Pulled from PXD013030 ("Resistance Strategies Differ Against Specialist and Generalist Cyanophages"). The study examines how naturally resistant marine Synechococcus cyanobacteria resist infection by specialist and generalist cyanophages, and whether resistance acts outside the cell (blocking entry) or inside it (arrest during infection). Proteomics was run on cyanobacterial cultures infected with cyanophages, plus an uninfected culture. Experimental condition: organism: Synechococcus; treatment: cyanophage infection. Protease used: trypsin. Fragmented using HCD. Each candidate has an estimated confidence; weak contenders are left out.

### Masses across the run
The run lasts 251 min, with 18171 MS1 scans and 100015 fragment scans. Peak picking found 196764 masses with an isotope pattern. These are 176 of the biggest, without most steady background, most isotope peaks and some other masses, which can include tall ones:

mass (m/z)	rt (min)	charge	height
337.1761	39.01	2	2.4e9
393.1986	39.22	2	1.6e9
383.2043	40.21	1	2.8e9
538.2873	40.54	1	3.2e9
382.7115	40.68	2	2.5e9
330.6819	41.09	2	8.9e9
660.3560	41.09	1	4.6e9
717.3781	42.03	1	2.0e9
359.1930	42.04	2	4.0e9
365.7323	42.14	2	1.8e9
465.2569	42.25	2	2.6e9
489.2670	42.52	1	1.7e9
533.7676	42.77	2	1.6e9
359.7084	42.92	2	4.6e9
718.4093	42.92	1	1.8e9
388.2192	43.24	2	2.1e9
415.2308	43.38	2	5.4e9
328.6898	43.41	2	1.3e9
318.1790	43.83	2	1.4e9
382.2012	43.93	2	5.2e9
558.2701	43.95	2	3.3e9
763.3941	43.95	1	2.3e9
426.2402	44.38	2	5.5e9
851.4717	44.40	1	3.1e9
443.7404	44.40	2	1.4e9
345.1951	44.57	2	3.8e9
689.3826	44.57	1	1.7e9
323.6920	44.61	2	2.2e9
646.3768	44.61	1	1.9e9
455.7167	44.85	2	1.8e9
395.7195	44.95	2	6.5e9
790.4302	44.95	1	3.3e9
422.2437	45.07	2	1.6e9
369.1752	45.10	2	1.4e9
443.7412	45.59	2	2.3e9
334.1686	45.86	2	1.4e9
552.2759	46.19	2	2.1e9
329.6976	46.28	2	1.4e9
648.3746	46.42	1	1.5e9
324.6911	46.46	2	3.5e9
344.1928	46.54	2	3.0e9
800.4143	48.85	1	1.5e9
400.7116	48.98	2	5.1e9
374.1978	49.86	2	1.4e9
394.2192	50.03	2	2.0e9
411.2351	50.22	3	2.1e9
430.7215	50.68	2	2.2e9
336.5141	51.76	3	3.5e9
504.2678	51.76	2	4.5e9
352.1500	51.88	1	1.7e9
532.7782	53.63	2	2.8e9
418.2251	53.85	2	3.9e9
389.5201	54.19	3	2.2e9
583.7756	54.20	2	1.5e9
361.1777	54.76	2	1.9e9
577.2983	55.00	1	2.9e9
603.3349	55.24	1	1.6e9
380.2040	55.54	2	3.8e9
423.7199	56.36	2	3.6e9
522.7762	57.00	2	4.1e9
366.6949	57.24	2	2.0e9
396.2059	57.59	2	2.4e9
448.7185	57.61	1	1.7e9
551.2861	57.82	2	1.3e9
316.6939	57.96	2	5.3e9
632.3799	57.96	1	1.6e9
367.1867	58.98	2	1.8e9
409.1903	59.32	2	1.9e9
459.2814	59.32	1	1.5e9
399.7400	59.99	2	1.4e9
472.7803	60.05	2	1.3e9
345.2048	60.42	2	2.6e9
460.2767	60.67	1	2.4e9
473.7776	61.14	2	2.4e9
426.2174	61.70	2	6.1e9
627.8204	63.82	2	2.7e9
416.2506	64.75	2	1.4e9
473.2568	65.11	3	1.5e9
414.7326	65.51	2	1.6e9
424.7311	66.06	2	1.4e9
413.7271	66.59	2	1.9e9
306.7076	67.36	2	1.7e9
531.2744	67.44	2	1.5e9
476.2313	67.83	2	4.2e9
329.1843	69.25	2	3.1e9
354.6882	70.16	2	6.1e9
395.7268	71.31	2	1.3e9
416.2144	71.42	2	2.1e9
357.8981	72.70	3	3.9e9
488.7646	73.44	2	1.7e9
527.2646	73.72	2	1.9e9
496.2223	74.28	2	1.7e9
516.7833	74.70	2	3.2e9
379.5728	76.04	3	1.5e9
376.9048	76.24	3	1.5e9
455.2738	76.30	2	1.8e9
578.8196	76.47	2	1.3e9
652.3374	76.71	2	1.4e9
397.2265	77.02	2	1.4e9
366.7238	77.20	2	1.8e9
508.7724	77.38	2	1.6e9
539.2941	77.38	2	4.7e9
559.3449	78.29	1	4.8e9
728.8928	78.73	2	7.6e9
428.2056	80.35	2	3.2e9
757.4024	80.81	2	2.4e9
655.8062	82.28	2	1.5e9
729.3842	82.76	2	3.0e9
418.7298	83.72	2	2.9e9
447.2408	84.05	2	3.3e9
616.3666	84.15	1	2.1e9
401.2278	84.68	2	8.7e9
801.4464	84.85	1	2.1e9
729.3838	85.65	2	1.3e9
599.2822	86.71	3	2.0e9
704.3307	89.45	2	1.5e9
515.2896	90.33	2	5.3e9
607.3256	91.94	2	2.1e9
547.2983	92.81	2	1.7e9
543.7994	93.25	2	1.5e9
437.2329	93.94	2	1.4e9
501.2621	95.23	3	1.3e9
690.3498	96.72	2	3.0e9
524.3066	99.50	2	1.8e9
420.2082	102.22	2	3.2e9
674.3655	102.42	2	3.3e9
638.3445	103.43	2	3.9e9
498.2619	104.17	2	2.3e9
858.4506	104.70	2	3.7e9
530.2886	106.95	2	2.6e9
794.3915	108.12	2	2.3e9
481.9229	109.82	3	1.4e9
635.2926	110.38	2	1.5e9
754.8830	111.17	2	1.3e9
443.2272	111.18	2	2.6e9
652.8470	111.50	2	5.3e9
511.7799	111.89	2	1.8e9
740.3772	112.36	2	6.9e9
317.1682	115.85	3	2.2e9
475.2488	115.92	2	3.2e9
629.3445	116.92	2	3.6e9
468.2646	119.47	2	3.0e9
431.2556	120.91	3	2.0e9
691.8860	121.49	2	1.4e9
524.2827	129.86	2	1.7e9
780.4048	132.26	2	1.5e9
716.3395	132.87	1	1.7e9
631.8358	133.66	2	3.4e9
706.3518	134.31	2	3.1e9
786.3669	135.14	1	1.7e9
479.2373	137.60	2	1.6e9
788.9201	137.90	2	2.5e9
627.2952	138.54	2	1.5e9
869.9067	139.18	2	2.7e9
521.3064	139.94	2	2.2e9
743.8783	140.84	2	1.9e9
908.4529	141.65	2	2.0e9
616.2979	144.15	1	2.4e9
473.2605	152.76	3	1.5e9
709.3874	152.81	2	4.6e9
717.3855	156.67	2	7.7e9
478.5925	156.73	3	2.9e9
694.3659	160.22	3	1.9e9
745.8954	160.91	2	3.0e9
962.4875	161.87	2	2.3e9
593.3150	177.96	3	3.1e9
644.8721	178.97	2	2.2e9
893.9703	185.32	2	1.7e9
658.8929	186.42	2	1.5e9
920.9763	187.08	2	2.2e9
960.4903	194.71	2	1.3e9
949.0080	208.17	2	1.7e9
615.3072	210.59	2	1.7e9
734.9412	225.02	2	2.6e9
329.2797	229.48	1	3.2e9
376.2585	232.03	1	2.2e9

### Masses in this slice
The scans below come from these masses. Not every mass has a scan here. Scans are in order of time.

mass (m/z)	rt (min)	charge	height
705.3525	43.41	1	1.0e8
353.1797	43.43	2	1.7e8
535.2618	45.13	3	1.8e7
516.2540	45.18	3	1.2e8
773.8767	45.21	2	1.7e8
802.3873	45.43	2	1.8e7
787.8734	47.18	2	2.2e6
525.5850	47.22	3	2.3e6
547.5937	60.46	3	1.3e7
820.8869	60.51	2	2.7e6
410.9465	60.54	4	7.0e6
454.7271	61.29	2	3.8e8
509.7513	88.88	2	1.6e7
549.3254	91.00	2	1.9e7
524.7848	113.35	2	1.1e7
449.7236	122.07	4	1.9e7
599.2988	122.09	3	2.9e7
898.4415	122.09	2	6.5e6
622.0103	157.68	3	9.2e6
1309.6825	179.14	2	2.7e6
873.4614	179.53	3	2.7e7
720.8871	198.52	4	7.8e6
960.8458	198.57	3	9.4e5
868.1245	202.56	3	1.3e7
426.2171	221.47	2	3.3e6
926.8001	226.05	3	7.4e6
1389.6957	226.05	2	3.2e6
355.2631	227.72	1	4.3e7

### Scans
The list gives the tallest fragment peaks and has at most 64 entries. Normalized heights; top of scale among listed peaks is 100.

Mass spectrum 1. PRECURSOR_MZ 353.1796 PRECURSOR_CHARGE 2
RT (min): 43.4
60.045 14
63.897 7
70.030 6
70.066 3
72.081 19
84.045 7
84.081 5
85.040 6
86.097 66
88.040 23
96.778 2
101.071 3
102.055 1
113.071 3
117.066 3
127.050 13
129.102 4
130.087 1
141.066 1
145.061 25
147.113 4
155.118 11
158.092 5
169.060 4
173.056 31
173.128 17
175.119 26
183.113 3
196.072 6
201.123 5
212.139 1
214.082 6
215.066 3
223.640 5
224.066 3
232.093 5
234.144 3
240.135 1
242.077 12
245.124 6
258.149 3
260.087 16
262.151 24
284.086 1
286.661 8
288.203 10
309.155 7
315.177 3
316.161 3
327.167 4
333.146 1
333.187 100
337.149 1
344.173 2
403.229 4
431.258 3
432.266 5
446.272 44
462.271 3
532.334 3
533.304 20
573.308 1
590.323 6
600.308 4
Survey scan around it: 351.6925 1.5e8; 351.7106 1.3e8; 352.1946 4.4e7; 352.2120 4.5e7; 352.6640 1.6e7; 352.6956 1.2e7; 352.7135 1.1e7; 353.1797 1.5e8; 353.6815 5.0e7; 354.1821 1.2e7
Identified fragments:
175.119 → y1 +R
262.151 → y2 +S
333.187 → y3 +A
446.272 → y4 +L
223.640 → y4(2+)
533.304 → y5 +S
590.323 → y6 +G
173.056 → b2 +DG
260.087 → b3 +S
158.092 → y1-NH3
245.124 → y2-NH3
315.177 → y3-H2O
316.161 → y3-NH3
258.149 → y5-H2O(2+)
286.661 → y6-H2O(2+)
242.077 → b3-H2O
88.040 → a1
145.061 → a2
232.093 → a3
344.173 → precursor-H2O(2+)
173.128 → internal SL-CO
183.113 → internal SL-H2O
201.123 → internal SL
60.045 → Imm-S
86.097 → Imm-L/I
Shortlist:
* DGSLASR (0.98)

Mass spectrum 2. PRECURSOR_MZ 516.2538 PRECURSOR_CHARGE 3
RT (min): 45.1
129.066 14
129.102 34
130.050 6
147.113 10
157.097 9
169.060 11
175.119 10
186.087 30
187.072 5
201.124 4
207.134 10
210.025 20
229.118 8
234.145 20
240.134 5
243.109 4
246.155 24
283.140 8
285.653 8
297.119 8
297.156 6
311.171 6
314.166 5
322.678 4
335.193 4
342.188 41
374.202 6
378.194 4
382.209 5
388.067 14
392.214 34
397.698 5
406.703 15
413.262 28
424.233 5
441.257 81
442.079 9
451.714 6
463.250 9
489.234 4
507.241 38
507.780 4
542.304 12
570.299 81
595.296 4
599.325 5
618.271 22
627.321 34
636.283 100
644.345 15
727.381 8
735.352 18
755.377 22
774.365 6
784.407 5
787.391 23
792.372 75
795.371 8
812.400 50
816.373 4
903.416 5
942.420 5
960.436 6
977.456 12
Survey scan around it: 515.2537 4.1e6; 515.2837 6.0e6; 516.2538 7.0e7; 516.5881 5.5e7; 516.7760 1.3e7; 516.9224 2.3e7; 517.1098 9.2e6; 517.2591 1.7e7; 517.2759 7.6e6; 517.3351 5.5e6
Identified fragments:
147.113 → y1 +K
234.145 → y2 +S
335.193 → y3 +T
392.214 → y4 +G
507.241 → y5 +D
636.283 → y6 +E
735.352 → y7 +V
792.372 → y8 +G
977.456 → y10 +GQ
489.234 → y10(2+)
342.188 → b3 +RGQ
441.257 → b4 +V
570.299 → b5 +E
285.653 → b5(2+)
627.321 → b6 +G
314.166 → b6(2+)
755.377 → b7 +Q
378.194 → b7(2+)
812.400 → b8 +G
406.703 → b8(2+)
129.102 → y1-H2O
374.202 → y4-H2O
618.271 → y6-H2O
774.365 → y8-H2O
451.714 → y9-H2O(2+)
424.233 → b4-NH3
795.371 → b8-NH3
397.698 → b8-H2O(2+)
413.262 → a4
542.304 → a5
599.325 → a6
727.381 → a7
784.407 → a8
157.097 → internal GV
169.060 → internal EG-H2O
186.087 → internal GQ
187.072 → internal EG
201.124 → internal VE-CO
229.118 → internal VE
243.109 → internal GQG
Shortlist:
* RGQVEGQGVEDGTSK (0.99)

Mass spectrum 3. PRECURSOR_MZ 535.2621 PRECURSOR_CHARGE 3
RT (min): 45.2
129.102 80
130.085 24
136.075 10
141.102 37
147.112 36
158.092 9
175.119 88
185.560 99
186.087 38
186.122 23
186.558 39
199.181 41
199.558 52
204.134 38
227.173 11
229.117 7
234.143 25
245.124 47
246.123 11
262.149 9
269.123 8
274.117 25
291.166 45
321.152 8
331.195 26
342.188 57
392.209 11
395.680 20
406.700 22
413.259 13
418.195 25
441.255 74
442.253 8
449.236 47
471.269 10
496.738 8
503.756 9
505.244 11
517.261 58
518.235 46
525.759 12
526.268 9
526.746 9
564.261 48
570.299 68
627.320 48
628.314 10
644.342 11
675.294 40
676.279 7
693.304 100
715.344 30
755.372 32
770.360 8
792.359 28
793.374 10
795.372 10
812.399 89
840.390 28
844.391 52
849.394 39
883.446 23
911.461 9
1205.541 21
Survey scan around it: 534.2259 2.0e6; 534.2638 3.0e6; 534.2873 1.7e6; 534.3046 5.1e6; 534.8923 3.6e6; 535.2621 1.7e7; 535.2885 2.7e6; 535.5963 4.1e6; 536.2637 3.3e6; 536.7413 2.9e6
Identified fragments:
147.112 → y1 +K
234.143 → y2 +S
392.209 → y4 +GT
564.261 → y5 +D(+57.02)
693.304 → y6 +E
792.359 → y7 +V
849.394 → y8 +G
342.188 → b3 +RGQ
441.255 → b4 +V
570.299 → b5 +E
627.320 → b6 +G
755.372 → b7 +Q
812.399 → b8 +G
406.700 → b8(2+)
911.461 → b9 +V
129.102 → y1-H2O
130.085 → y1-NH3
274.117 → y5-NH3(2+)
675.294 → y6-H2O
676.279 → y6-NH3
795.372 → b8-NH3
413.259 → a4
158.092 → internal GQ-CO
186.087 → internal GQ
229.117 → internal VE
Shortlist:
* RGQVEGQGVED(+57.02)GTSK (0.50)

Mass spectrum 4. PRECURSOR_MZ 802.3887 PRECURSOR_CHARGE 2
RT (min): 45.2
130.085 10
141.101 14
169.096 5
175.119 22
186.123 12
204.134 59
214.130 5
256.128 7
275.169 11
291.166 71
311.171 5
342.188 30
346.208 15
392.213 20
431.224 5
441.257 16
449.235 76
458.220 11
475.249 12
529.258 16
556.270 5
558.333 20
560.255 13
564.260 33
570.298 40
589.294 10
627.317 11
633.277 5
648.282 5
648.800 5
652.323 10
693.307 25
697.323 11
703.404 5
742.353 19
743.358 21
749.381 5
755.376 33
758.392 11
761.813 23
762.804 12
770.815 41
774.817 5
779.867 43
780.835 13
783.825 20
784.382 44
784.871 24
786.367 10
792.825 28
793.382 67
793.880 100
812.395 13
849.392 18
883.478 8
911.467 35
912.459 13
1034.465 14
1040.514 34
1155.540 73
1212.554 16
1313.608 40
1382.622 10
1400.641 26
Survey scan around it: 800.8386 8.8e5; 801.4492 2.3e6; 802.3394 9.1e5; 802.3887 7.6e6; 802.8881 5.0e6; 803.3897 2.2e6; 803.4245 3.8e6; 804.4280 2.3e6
Identified fragments: no ion series assigned
Shortlist: no reliable match

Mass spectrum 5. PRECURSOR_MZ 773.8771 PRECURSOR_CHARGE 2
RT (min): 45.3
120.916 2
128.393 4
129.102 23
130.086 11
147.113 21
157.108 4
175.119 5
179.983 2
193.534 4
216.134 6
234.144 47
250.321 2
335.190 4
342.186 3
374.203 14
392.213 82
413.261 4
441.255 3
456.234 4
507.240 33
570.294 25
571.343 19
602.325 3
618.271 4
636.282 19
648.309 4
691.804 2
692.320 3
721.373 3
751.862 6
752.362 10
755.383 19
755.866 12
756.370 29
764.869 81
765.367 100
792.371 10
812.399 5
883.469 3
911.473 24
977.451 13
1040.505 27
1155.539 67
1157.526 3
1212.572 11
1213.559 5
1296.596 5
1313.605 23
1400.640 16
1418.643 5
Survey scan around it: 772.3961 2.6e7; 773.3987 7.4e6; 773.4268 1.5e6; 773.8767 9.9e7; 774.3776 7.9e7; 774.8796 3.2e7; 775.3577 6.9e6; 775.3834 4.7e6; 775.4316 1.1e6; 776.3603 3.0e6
Same neutral mass as scan 2, in a different charge state and at about the same time. Recurring here: that scan's y1, y2, y3, y4, y5, y6, y8 and y10.
Identified fragments:
147.113 → y1 +K
234.144 → y2 +S
335.190 → y3 +T
392.213 → y4 +G
507.240 → y5 +D
636.282 → y6 +E
792.371 → y8 +GV
977.451 → y10 +GQ
342.186 → b3 +RGQ
441.255 → b4 +V
570.294 → b5 +E
755.383 → b7 +GQ
812.399 → b8 +G
911.473 → b9 +V
456.234 → b9(2+)
1040.505 → b10 +E
1155.539 → b11 +D
1212.572 → b12 +G
1313.605 → b13 +T
1400.640 → b14 +S
129.102 → y1-H2O
130.086 → y1-NH3
216.134 → y2-H2O
374.203 → y4-H2O
618.271 → y6-H2O
1296.596 → b13-NH3
648.309 → b13-H2O(2+)
413.261 → a4
883.469 → a9
764.869 → precursor-H2O(2+)
765.367 → precursor-NH3(2+)
Shortlist:
* RGQVEGQGVEDGTSK (0.99)

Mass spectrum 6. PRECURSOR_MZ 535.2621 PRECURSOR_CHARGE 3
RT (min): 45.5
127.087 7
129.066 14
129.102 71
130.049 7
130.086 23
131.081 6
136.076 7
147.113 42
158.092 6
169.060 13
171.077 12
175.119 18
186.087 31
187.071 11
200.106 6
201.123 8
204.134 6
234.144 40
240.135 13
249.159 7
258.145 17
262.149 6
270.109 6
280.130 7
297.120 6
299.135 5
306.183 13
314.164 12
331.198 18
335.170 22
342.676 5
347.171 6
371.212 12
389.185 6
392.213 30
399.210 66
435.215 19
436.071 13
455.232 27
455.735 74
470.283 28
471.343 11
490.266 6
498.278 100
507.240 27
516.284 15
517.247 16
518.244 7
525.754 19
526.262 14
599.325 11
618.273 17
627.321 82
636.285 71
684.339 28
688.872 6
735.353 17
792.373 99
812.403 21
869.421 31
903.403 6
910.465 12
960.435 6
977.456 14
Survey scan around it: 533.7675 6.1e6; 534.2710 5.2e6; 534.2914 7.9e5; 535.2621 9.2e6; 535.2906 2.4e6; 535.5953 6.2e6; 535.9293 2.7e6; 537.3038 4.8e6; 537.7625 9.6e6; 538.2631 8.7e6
Relative to scan 5, this peptide measures about 57.02 Da heavier. The peaks in common include that scan's y1, y2, y4, y5, y6, y8 and y10. Shifted by that mass: that scan's b3 to 399.210, b4 to 498.278, b5 to 627.321, b7 to 812.403, b8 to 869.421.
Identified fragments:
147.113 → y1 +K
234.144 → y2 +S
392.213 → y4 +GT
507.240 → y5 +D
636.285 → y6 +E
735.353 → y7 +V
792.373 → y8 +G
977.456 → y10 +GQ
399.210 → b3 +(+57.02)-RGQ
200.106 → b3(2+)
498.278 → b4 +V
627.321 → b5 +E
314.164 → b5(2+)
684.339 → b6 +G
342.676 → b6(2+)
812.403 → b7 +Q
869.421 → b8 +G
435.215 → b8(2+)
129.102 → y1-H2O
130.086 → y1-NH3
618.273 → y6-H2O
903.403 → y9-NH3
960.435 → y10-NH3
371.212 → a3
470.283 → a4
599.325 → a5
158.092 → internal GQ-CO
169.060 → internal EG-H2O
186.087 → internal GQ
187.071 → internal EG
Shortlist:
* (+57.02)-RGQVEGQGVEDGTSK (0.70)

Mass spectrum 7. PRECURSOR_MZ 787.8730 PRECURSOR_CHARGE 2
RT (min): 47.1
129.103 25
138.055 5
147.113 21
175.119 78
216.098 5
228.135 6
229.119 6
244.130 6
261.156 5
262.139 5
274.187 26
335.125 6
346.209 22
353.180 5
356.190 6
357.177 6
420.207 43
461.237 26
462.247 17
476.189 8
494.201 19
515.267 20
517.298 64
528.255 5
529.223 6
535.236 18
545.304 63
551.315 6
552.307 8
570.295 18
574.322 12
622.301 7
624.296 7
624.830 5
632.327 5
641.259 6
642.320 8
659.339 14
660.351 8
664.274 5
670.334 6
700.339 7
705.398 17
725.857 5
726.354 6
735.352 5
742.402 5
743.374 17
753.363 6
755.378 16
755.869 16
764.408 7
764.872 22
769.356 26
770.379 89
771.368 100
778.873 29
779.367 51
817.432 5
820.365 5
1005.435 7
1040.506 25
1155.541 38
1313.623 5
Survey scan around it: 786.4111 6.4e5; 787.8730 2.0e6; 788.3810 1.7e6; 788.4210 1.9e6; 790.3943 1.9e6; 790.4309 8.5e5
Relative to scan 5, this peptide measures about 27.99 Da heavier. Shared peaks include that scan's b5, b7, b10, b11, b13 and y1. Shifted by that mass: that scan's y2 to 262.139, y4 to 420.207, y5 to 535.236, y6 to 664.274, y8 to 820.365.
Identified fragments:
147.113 → y1 +K
262.139 → y2 +S(+27.99)
420.207 → y4 +GT
535.236 → y5 +D
664.274 → y6 +E
820.365 → y8 +GV
1005.435 → y10 +GQ
570.295 → b5
755.378 → b7 +GQ
1040.506 → b10 +GVE
1155.541 → b11 +D
1313.623 → b13 +GT
129.103 → y1-H2O
244.130 → y2-H2O
778.873 → precursor-H2O(2+)
779.367 → precursor-NH3(2+)
357.177 → internal QVE
Shortlist:
* RGQVEGQGVEDGTS(+27.99)K (0.90)

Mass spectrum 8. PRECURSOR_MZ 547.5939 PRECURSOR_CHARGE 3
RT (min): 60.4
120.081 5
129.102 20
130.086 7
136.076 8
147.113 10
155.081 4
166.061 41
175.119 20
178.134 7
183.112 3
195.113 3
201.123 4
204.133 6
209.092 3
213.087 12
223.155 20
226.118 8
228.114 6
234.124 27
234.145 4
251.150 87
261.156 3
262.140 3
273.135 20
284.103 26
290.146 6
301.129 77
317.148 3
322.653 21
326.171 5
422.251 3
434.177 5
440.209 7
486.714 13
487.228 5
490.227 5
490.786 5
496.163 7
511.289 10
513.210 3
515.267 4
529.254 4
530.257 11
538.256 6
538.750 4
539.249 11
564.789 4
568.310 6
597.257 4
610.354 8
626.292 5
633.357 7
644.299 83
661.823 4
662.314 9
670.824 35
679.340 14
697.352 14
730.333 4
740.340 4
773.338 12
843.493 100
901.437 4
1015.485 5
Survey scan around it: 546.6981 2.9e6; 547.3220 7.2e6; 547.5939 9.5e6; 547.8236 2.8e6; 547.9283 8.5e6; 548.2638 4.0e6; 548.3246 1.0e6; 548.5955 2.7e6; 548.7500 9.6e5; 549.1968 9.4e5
Identified fragments:
175.119 → y1 +R
290.146 → y2 +D
490.227 → y4 +AE
644.299 → y6 +PG
322.653 → y6(2+)
773.338 → y7 +E
901.437 → y8 +K
1015.485 → y9 +N
564.789 → y10(2+) +I
670.824 → y12(2+) +PD
301.129 → b2 +YH
513.210 → b4 +PD
626.292 → b5 +I
740.340 → b6 +N
661.823 → y12-H2O(2+)
662.314 → y12-NH3(2+)
539.249 → b9-NH3(2+)
273.135 → a2
226.118 → internal PGA
326.171 → internal PDI
568.310 → internal PDINK
697.352 → internal PDINKE
136.076 → Imm-Y
Shortlist:
* YHPDINKEPGAEDR (0.99)

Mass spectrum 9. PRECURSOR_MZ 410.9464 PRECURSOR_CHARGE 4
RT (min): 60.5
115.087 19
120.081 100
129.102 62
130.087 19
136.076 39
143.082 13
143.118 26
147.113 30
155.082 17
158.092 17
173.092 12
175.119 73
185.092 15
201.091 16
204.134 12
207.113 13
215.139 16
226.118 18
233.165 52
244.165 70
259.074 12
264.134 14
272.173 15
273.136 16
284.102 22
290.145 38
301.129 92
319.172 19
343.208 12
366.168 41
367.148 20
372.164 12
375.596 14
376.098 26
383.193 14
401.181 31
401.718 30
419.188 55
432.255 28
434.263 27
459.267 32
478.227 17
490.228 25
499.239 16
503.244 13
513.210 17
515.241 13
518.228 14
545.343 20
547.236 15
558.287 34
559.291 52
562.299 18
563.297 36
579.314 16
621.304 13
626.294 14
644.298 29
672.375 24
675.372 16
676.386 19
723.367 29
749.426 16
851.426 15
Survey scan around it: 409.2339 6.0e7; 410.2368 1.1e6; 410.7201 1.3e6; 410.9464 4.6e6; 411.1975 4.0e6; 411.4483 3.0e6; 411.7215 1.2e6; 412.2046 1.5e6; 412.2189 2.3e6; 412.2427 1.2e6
Same neutral mass as scan 8, in a different charge state and at about the same time. The peaks in common include that scan's b2, b4, b5, y1, y2, y4 and y6.
Identified fragments:
175.119 → y1 +R
290.145 → y2 +D
419.188 → y3 +E
490.228 → y4 +A
644.298 → y6 +PG
301.129 → b2 +YH
513.210 → b4 +PD
626.294 → b5 +I
499.239 → b8(2+) +NKE
158.092 → y1-NH3
401.181 → y3-H2O
201.091 → y3-H2O(2+)
273.136 → a2
226.118 → internal PGA
136.076 → Imm-Y
Shortlist:
* YHPDINKEPGAEDR (0.99)

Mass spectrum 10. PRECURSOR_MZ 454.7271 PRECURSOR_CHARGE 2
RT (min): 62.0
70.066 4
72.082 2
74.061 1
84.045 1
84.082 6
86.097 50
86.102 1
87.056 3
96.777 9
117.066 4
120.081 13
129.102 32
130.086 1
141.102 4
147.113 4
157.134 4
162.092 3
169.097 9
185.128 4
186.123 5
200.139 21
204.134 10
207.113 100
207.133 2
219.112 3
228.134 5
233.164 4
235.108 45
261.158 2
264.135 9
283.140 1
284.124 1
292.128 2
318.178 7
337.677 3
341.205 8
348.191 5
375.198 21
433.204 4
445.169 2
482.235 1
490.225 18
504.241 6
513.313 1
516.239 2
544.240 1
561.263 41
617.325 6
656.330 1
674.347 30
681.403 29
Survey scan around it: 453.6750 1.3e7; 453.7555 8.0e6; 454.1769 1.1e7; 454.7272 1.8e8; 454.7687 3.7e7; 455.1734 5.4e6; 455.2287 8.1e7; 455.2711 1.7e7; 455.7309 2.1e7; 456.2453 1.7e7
Identified fragments:
147.113 → y1 +K
261.158 → y2 +N
318.178 → y3 +G
490.225 → y4 +D(+57.02)
561.263 → y5 +A
674.347 → y6 +I
337.677 → y6(2+)
235.108 → b2 +SF
348.191 → b3 +I
129.102 → y1-H2O
130.086 → y1-NH3
544.240 → y5-NH3
656.330 → y6-H2O
207.113 → a2
157.134 → internal IA-CO
185.128 → internal IA
84.082 → Imm-K-NH3
86.097 → Imm-L/I
87.056 → Imm-N
120.081 → Imm-F
Shortlist:
* SFIAD(+57.02)GNK (0.60)
* SFIADGNK(+57.02) (0.05)
Positional isomers that this scan does not fully resolve.

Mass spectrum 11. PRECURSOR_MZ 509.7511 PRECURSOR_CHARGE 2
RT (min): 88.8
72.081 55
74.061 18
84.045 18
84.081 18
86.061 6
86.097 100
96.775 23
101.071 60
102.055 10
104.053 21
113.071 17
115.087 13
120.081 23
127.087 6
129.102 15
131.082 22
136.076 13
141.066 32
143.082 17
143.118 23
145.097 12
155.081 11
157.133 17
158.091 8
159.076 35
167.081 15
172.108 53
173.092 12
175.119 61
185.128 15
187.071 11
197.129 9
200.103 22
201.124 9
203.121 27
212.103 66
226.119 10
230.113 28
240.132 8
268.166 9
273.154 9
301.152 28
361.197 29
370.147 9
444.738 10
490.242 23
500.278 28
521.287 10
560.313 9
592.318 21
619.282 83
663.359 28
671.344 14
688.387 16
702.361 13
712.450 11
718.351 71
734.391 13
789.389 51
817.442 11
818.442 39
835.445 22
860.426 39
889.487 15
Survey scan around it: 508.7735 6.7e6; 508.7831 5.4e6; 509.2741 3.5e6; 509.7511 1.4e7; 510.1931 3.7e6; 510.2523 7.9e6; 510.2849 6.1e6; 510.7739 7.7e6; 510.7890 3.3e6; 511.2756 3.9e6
Identified fragments:
175.119 → y1 +R
361.197 → y2 +W
490.242 → y3 +E
619.282 → y4 +E
718.351 → y5 +V
789.389 → y6 +A
860.426 → y7 +A
159.076 → b2 +GT
230.113 → b3 +A
301.152 → b4 +A
158.091 → y1-NH3
141.066 → b2-H2O
212.103 → b3-H2O
131.082 → a2
273.154 → a4
115.087 → internal AA-CO
143.082 → internal AA
145.097 → internal TA-CO
155.081 → internal TA-H2O
173.092 → internal TA
72.081 → Imm-V
74.061 → Imm-T
84.045 → Imm-E-H2O
102.055 → Imm-E
Shortlist:
* GTAAVEEWR (0.99)

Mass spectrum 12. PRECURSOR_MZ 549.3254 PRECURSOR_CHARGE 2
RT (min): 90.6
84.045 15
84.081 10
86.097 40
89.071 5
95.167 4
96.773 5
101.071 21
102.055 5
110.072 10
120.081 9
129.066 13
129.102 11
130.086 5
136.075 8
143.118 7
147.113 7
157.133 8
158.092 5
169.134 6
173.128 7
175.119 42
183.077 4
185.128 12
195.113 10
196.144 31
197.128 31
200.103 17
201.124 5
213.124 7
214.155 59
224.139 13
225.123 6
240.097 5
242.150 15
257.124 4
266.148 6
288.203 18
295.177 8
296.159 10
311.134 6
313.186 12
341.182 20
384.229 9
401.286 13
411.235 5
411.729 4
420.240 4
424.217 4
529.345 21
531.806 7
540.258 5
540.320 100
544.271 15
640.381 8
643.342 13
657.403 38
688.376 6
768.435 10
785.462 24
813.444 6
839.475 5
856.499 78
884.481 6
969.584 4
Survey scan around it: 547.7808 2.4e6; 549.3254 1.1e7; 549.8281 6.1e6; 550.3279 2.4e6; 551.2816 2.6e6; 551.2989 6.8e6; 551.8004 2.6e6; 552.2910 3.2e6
Identified fragments:
175.119 → y1 +R
288.203 → y2 +L
401.286 → y3 +L
529.345 → y4 +Q
657.403 → y5 +Q
785.462 → y6 +Q
856.499 → y7 +A
969.584 → y8 +I
242.150 → b2 +QI
313.186 → b3 +A
158.092 → y1-NH3
640.381 → y5-NH3
768.435 → y6-NH3
839.475 → y7-NH3
420.240 → y7-NH3(2+)
224.139 → b2-H2O
225.123 → b2-NH3
295.177 → b3-H2O
296.159 → b3-NH3
424.217 → b4-NH3
101.071 → a1
214.155 → a2
540.320 → precursor-H2O(2+)
157.133 → internal IA-CO
185.128 → internal IA
200.103 → internal AQ
257.124 → internal QQ
84.045 → Imm-Q-NH3
86.097 → Imm-L/I
Shortlist:
* QIAQQQLLR (0.99)

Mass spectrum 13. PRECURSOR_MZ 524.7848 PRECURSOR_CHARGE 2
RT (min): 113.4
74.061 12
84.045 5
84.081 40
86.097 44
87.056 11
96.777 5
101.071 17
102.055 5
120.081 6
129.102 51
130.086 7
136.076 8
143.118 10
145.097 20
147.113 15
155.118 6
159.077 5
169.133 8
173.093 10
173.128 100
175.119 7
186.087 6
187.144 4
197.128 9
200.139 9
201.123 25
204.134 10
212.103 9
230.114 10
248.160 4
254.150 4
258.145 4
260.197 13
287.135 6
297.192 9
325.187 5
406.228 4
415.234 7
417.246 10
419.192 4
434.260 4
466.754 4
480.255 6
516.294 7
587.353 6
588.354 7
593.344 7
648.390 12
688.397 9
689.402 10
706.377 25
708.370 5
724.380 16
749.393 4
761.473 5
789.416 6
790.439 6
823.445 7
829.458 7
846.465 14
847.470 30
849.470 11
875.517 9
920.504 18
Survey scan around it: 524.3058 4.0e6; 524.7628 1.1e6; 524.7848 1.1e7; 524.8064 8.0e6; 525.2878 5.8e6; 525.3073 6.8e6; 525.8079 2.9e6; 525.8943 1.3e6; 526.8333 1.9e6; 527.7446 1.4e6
Identified fragments:
147.113 → y1 +K
260.197 → y2 +L
706.377 → y6
920.504 → y8 +TI
230.114 → b3 +GAT
129.102 → y1-H2O
130.086 → y1-NH3
212.103 → b3-H2O
325.187 → b4-H2O
101.071 → a2
74.061 → Imm-T
84.045 → Imm-E-H2O
84.081 → Imm-K-NH3
86.097 → Imm-L/I
102.055 → Imm-E
136.076 → Imm-Y
Shortlist:
* GATIPEGYLK (0.80)

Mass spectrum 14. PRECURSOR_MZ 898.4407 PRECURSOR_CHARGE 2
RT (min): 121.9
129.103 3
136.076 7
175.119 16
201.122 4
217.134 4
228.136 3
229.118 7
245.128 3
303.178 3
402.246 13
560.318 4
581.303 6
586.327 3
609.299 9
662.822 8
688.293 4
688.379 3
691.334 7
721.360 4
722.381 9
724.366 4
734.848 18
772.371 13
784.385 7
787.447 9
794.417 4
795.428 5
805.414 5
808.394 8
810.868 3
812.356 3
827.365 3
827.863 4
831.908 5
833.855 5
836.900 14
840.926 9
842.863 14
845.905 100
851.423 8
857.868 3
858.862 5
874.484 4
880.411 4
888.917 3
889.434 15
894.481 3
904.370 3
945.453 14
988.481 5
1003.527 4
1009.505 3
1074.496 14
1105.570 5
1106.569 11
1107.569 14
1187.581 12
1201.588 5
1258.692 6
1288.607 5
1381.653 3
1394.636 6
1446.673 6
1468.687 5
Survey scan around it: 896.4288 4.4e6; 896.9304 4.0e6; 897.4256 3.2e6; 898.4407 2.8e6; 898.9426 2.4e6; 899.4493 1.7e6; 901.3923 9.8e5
Identified fragments:
175.119 → y1 +R
303.178 → y2 +Q
402.246 → y3 +V
721.360 → y6 +GFD
808.394 → y7 +S
945.453 → y8 +H
1074.496 → y9 +E
1187.581 → y10 +L
662.822 → y11(2+) +H
1381.653 → y12 +G
691.334 → y12(2+)
1468.687 → y13 +S
734.848 → y13(2+)
784.385 → y14(2+) +V
840.926 → y15(2+) +L
229.118 → b2 +DL
609.299 → b6
722.381 → b7 +L
851.423 → b8 +E
988.481 → b9 +H
1394.636 → b13
201.122 → a2
581.303 → a6
889.434 → precursor-H2O(2+)
228.136 → internal VQ
Shortlist:
* DLVSGHLEHSGFDVQR (0.99)

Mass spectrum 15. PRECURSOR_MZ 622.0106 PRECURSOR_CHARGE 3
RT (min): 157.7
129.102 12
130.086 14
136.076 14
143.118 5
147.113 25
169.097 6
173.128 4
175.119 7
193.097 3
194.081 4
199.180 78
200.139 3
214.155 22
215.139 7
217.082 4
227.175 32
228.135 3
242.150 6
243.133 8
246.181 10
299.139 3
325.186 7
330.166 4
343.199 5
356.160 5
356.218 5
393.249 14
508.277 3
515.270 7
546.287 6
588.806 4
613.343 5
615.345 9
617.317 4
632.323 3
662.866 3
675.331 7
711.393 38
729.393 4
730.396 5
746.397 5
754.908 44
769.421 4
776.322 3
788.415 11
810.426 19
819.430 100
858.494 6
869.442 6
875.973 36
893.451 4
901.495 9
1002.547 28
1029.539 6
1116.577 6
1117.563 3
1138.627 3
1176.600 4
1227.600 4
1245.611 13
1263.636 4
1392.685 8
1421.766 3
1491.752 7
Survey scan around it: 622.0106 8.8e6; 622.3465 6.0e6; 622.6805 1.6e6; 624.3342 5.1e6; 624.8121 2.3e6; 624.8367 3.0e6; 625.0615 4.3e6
Identified fragments:
147.113 → y1 +K
246.181 → y2 +V
393.249 → y3 +F
508.277 → y4 +D
869.442 → y7 +PTY
1138.627 → y9 +LR
662.866 → y11(2+) +SV
1421.766 → y12 +P
711.393 → y12(2+)
754.908 → y13(2+) +S
819.430 → y14(2+) +E
875.973 → y15(2+) +L
227.175 → b2 +IL
356.218 → b3 +E
129.102 → y1-H2O
130.086 → y1-NH3
746.397 → y13-NH3(2+)
810.426 → y14-H2O(2+)
199.180 → a2
215.139 → internal LE-CO
217.082 → internal ES
243.133 → internal LE
330.166 → internal LES
136.076 → Imm-Y
Shortlist:
* ILESPSVLRPTYDFVK (0.99)

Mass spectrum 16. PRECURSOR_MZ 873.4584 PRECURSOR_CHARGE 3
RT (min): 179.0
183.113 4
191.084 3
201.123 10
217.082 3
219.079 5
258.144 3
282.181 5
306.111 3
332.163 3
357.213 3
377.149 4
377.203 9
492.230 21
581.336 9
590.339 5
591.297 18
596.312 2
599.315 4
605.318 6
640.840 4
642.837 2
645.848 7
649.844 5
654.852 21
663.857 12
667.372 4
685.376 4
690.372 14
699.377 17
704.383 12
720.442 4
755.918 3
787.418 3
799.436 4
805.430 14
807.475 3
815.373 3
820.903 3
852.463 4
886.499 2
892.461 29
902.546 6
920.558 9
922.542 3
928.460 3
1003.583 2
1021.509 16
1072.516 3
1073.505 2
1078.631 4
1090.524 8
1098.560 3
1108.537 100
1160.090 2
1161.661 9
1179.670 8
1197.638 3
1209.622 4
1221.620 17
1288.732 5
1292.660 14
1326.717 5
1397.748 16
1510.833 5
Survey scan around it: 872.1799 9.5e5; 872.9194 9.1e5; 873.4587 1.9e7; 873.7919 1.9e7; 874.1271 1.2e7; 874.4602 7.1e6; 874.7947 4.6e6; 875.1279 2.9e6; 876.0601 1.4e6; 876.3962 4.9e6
Identified fragments:
377.203 → y3 +TEK
492.230 → y4 +D
591.297 → y5 +V
704.383 → y6 +L
805.430 → y7 +T
892.461 → y8 +S
1021.509 → y9 +E
1108.537 → y10 +S
1221.620 → y11 +I
1292.660 → y12 +A
1160.090 → y22(2+)
1209.622 → y23(2+) +V
201.123 → b2 +VT
357.213 → b4 +VG
720.442 → b7 +ILH
807.475 → b8 +S
920.558 → b9 +L
1078.631 → b11 +TG
1179.670 → b12 +T
590.339 → b12(2+)
1326.717 → b13 +M(+15.99)
663.857 → b13(2+)
1397.748 → b14 +A
699.377 → b14(2+)
1510.833 → b15 +I
755.918 → b15(2+)
799.436 → b16(2+) +S
258.144 → y2-H2O
787.418 → y7-H2O
1090.524 → y10-H2O
183.113 → b2-H2O
282.181 → b3-H2O
902.546 → b9-H2O
1003.583 → b10-H2O
1161.661 → b12-H2O
581.336 → b12-H2O(2+)
654.852 → b13-H2O(2+)
690.372 → b14-H2O(2+)
191.084 → internal M(+15.99)A-CO
217.082 → internal SE
219.079 → internal M(+15.99)A
306.111 → internal GTM(+15.99)
332.163 → internal M(+15.99)AI
377.149 → internal GTM(+15.99)A
Shortlist:
* VTVGILHSLTGTM(+15.99)AISESTLVDTEK (0.99)

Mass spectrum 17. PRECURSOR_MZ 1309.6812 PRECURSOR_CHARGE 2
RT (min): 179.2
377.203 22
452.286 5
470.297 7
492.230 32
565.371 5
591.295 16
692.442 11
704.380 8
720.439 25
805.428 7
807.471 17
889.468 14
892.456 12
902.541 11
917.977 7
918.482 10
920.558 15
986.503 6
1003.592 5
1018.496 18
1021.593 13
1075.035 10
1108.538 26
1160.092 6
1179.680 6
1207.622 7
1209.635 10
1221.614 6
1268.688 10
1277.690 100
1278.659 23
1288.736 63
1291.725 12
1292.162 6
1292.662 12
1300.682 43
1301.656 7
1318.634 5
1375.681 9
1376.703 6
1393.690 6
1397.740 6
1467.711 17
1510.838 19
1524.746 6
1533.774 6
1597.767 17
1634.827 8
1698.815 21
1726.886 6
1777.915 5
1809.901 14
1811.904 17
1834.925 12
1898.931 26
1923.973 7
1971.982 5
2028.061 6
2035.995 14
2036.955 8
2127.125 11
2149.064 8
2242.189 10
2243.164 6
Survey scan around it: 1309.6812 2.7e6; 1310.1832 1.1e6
The same neutral mass as scan 16, at another charge and at about the same time. Shared peaks include that scan's y6, y7, y8, y10, y11, y12, y22(2+) and y23(2+).
Identified fragments:
377.203 → y3 +TEK
492.230 → y4 +D
591.295 → y5 +V
704.380 → y6 +L
805.428 → y7 +T
892.456 → y8 +S
1108.538 → y10 +SE
1221.614 → y11 +I
1292.662 → y12 +A
1597.767 → y15 +GTM(+15.99)
1698.815 → y16 +T
1811.904 → y17 +L
1898.931 → y18 +S
2035.995 → y19 +H
1018.496 → y19(2+)
2149.064 → y20 +L
1075.035 → y20(2+)
1160.092 → y22(2+) +GI
1209.635 → y23(2+) +V
470.297 → b5
720.439 → b7 +LH
807.471 → b8 +S
920.558 → b9 +L
1021.593 → b10 +T
1179.680 → b12 +GT
1397.740 → b14 +M(+15.99)A
1510.838 → b15 +I
1726.886 → b17 +SE
2028.061 → b20 +STL
2127.125 → b21 +V
2242.189 → b22 +D
1834.925 → y18-CH4SO
1971.982 → y19-CH4SO
986.503 → y19-CH4SO(2+)
452.286 → b5-H2O
565.371 → b6-H2O
902.541 → b9-H2O
1003.592 → b10-H2O
692.442 → a7
1277.690 → precursor-CH4SO(2+)
1300.682 → precursor-H2O(2+)
Shortlist:
* VTVGILHSLTGTM(+15.99)AISESTLVDTEK (0.99)

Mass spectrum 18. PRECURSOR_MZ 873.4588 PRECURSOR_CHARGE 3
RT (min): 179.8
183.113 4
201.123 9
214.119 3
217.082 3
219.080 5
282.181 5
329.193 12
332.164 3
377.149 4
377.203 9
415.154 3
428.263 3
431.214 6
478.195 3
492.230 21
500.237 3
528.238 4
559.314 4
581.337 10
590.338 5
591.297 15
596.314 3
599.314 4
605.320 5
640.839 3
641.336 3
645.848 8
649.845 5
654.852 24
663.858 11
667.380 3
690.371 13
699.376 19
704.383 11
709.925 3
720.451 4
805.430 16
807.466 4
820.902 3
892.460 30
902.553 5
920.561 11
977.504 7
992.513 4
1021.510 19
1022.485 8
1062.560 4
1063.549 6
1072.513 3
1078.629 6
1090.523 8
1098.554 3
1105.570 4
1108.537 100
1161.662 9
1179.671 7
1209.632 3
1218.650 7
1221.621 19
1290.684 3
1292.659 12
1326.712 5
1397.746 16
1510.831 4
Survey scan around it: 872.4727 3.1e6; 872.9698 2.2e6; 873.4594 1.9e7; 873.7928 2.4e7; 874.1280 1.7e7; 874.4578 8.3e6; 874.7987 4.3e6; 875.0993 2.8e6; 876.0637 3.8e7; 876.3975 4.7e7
Same precursor as scan 16. Shared peaks include that scan's y6, y7, y8, y9, y10, y11, y12 and y23(2+).
Identified fragments:
377.203 → y3 +TEK
492.230 → y4 +D
591.297 → y5 +V
704.383 → y6 +L
805.430 → y7 +T
892.460 → y8 +S
1021.510 → y9 +E
1108.537 → y10 +S
1221.621 → y11 +I
1292.659 → y12 +A
1209.632 → y23(2+)
201.123 → b2 +VT
807.466 → b8
920.561 → b9 +L
1078.629 → b11 +TG
1179.671 → b12 +T
590.338 → b12(2+)
1326.712 → b13 +M(+15.99)
663.858 → b13(2+)
1397.746 → b14 +A
699.376 → b14(2+)
1510.831 → b15 +I
1090.523 → y10-H2O
183.113 → b2-H2O
282.181 → b3-H2O
902.553 → b9-H2O
1161.662 → b12-H2O
581.337 → b12-H2O(2+)
654.852 → b13-H2O(2+)
690.371 → b14-H2O(2+)
217.082 → internal SE
219.080 → internal M(+15.99)A
332.164 → internal M(+15.99)AI
377.149 → internal GTM(+15.99)A
431.214 → internal ESTL
Shortlist:
* VTVGILHSLTGTM(+15.99)AISESTLVDTEK (0.99)

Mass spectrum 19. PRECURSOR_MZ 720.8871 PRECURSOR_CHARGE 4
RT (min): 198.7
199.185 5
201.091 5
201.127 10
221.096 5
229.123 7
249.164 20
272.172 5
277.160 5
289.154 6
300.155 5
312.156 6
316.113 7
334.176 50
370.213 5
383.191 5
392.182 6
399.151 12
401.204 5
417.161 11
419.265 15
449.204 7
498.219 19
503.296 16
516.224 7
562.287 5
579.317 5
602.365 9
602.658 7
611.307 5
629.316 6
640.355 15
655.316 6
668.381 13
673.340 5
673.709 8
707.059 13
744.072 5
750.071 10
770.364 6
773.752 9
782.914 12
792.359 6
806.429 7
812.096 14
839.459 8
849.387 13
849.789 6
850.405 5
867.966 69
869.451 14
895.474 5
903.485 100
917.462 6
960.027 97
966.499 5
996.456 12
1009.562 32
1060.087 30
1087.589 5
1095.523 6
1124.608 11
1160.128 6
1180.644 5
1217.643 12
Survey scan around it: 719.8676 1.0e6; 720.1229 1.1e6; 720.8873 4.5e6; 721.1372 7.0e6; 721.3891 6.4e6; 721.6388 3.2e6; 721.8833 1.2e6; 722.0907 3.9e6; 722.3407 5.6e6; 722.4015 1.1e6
Identified fragments:
503.296 → y5
602.365 → y6 +V
370.213 → y7(2+) +H
668.381 → y12(2+)
782.914 → y14(2+) +ND
839.459 → y15(2+) +L
867.966 → y16(2+) +G
903.485 → y17(2+) +A
602.658 → y17(3+)
960.027 → y18(2+) +I
640.355 → y18(3+)
1009.562 → y19(2+) +V
1060.087 → y20(2+) +T
707.059 → y20(3+)
1124.608 → y21(2+) +E
750.071 → y21(3+)
1160.128 → y22(2+) +A
773.752 → y22(3+)
1217.643 → y23(2+) +D
812.096 → y23(3+)
849.789 → y24(3+) +I
334.176 → b3 +LGY
562.287 → b5 +ID
300.155 → internal IDA
316.113 → internal DAE
392.182 → internal YID
401.204 → internal AETV
417.161 → internal DAET
449.204 → internal GYID
Shortlist:
* LGYIDAETVIAGLNDRPELTHVAVTGR (0.99)

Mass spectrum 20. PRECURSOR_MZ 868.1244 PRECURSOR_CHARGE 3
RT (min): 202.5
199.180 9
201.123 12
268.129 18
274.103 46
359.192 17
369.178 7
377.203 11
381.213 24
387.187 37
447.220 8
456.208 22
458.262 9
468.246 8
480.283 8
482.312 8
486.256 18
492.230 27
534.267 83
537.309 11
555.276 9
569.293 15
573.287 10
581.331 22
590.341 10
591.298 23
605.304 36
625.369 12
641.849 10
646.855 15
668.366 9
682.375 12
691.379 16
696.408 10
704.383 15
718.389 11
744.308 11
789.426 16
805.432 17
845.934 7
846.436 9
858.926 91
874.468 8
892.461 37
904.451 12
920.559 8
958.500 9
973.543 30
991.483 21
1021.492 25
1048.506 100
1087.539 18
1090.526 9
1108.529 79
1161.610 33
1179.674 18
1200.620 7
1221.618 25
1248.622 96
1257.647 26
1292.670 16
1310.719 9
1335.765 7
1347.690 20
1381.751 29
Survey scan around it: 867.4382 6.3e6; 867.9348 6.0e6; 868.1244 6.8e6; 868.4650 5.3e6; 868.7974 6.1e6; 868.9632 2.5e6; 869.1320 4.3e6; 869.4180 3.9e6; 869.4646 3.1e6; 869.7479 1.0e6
Compared with scan 17, the neutral mass is about 16.00 Da lighter. Recurring here: scan 17's y4, y5, y6, y7, y8, y10, y11 and y12. Moved by the same mass: that scan's b14 to 1381.751.
Identified fragments:
377.203 → y3 +TEK
492.230 → y4 +D
591.298 → y5 +V
704.383 → y6 +L
805.432 → y7 +T
892.461 → y8 +S
1108.529 → y10 +SE
1221.618 → y11 +I
1292.670 → y12 +A
201.123 → b2 +VT
920.559 → b9
1179.674 → b12 +TGT
590.341 → b12(2+)
1310.719 → b13 +M
1381.751 → b14 +A
691.379 → b14(2+)
359.192 → y3-H2O
573.287 → y5-H2O
1090.526 → y10-H2O
581.331 → b12-H2O(2+)
646.855 → b13-H2O(2+)
682.375 → b14-H2O(2+)
Shortlist:
* VTVGILHSLTGTMAISESTLVDTEK (0.99)

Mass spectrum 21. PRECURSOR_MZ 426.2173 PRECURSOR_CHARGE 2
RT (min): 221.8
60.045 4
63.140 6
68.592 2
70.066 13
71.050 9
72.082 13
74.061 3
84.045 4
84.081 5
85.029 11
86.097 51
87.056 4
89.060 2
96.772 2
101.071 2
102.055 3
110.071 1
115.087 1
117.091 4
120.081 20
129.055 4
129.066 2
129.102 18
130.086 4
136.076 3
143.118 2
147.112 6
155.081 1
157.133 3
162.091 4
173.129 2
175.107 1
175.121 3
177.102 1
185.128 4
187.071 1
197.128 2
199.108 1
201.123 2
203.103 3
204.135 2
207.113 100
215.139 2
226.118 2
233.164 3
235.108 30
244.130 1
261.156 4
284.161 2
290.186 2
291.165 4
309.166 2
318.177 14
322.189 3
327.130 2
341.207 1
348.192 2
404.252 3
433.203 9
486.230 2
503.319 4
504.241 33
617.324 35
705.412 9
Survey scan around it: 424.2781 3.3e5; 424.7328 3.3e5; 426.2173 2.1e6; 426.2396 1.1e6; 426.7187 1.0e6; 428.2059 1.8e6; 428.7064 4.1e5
Identified fragments:
147.112 → y1 +K
261.156 → y2 +N
318.177 → y3 +G
433.203 → y4 +D
504.241 → y5 +A
617.324 → y6 +I
309.166 → y6(2+)
235.108 → b2 +SF
348.192 → b3 +I
129.102 → y1-H2O
130.086 → y1-NH3
244.130 → y2-NH3
486.230 → y5-H2O
60.045 → a1
207.113 → a2
157.133 → internal IA-CO
185.128 → internal IA
187.071 → internal AD
84.081 → Imm-K-NH3
86.097 → Imm-L/I
87.056 → Imm-N
120.081 → Imm-F
Shortlist:
* SFIADGNK (0.99)

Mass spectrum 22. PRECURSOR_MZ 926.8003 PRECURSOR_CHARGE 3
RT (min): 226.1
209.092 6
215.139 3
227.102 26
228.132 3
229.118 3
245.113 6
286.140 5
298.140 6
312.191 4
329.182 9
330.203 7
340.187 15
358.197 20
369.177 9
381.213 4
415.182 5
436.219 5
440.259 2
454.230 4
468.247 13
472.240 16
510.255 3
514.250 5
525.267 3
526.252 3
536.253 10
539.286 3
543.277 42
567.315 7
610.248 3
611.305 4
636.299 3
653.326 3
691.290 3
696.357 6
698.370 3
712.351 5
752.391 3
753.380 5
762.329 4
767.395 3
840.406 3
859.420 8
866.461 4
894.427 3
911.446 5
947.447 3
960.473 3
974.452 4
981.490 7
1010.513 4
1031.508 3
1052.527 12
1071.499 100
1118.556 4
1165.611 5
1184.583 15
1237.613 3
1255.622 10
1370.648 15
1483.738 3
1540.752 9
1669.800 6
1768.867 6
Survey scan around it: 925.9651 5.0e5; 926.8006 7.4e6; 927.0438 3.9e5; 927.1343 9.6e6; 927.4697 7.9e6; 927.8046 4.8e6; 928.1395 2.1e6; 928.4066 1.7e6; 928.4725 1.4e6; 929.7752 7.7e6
Identified fragments:
381.213 → y3 +AYK
510.255 → y4 +E
611.305 → y5 +T
712.351 → y6 +T
859.420 → y7 +F
974.452 → y8 +D
1071.499 → y9 +P
536.253 → y9(2+)
1184.583 → y10 +L
1255.622 → y11 +A
1370.648 → y12 +D
1483.738 → y13 +L
1540.752 → y14 +G
1669.800 → y15 +E
1768.867 → y16 +V
1118.556 → y21(2+)
245.113 → b2 +(+42.01)-TT
358.197 → b3 +L
472.240 → b4 +N
543.277 → b5 +A
840.406 → b8 +PEA
911.446 → b9 +A
1010.513 → b10 +V
1237.613 → y11-H2O
227.102 → b2-H2O
340.187 → b3-H2O
454.230 → b4-H2O
525.267 → b5-H2O
526.252 → b5-NH3
894.427 → b9-NH3
330.203 → a3
215.139 → internal TL
228.132 → internal LN
229.118 → internal VE
286.140 → internal VEG
298.140 → internal APE
329.182 → internal TLN
369.177 → internal APEA
415.182 → internal EGLD
468.247 → internal PEAAV
567.315 → internal PEAAVV
691.290 → internal PDFTTE
Shortlist:
* (+42.01)-TTLNAPEAAVVEGLDALPDFTTEAYK (0.99)

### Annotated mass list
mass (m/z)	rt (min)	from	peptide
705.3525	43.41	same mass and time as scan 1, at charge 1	DGSLASR
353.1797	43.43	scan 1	DGSLASR
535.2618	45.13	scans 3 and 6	(+57.02)-RGQVEGQGVEDGTSK (uncertain)
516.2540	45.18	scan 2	RGQVEGQGVEDGTSK
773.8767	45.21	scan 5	RGQVEGQGVEDGTSK
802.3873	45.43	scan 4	not assigned
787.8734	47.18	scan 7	RGQVEGQGVEDGTS(+27.99)K
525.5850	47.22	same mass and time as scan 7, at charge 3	RGQVEGQGVEDGTS(+27.99)K
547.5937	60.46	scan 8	YHPDINKEPGAEDR
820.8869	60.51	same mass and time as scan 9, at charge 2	YHPDINKEPGAEDR
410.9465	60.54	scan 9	YHPDINKEPGAEDR
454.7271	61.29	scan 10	SFIAD(+57.02)GNK (uncertain)
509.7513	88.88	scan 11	GTAAVEEWR
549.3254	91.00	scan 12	QIAQQQLLR
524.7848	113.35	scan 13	GATIPEGYLK (uncertain)
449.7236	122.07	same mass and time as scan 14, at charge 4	DLVSGHLEHSGFDVQR
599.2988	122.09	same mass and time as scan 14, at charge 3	DLVSGHLEHSGFDVQR
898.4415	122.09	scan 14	DLVSGHLEHSGFDVQR
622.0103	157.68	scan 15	ILESPSVLRPTYDFVK
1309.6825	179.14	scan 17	VTVGILHSLTGTM(+15.99)AISESTLVDTEK
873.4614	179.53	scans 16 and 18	VTVGILHSLTGTM(+15.99)AISESTLVDTEK
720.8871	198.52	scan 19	LGYIDAETVIAGLNDRPELTHVAVTGR
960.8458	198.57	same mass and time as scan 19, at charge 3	LGYIDAETVIAGLNDRPELTHVAVTGR
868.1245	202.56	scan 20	VTVGILHSLTGTMAISESTLVDTEK
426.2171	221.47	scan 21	SFIADGNK
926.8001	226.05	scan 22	(+42.01)-TTLNAPEAAVVEGLDALPDFTTEAYK
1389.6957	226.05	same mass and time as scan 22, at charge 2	(+42.01)-TTLNAPEAAVVEGLDALPDFTTEAYK
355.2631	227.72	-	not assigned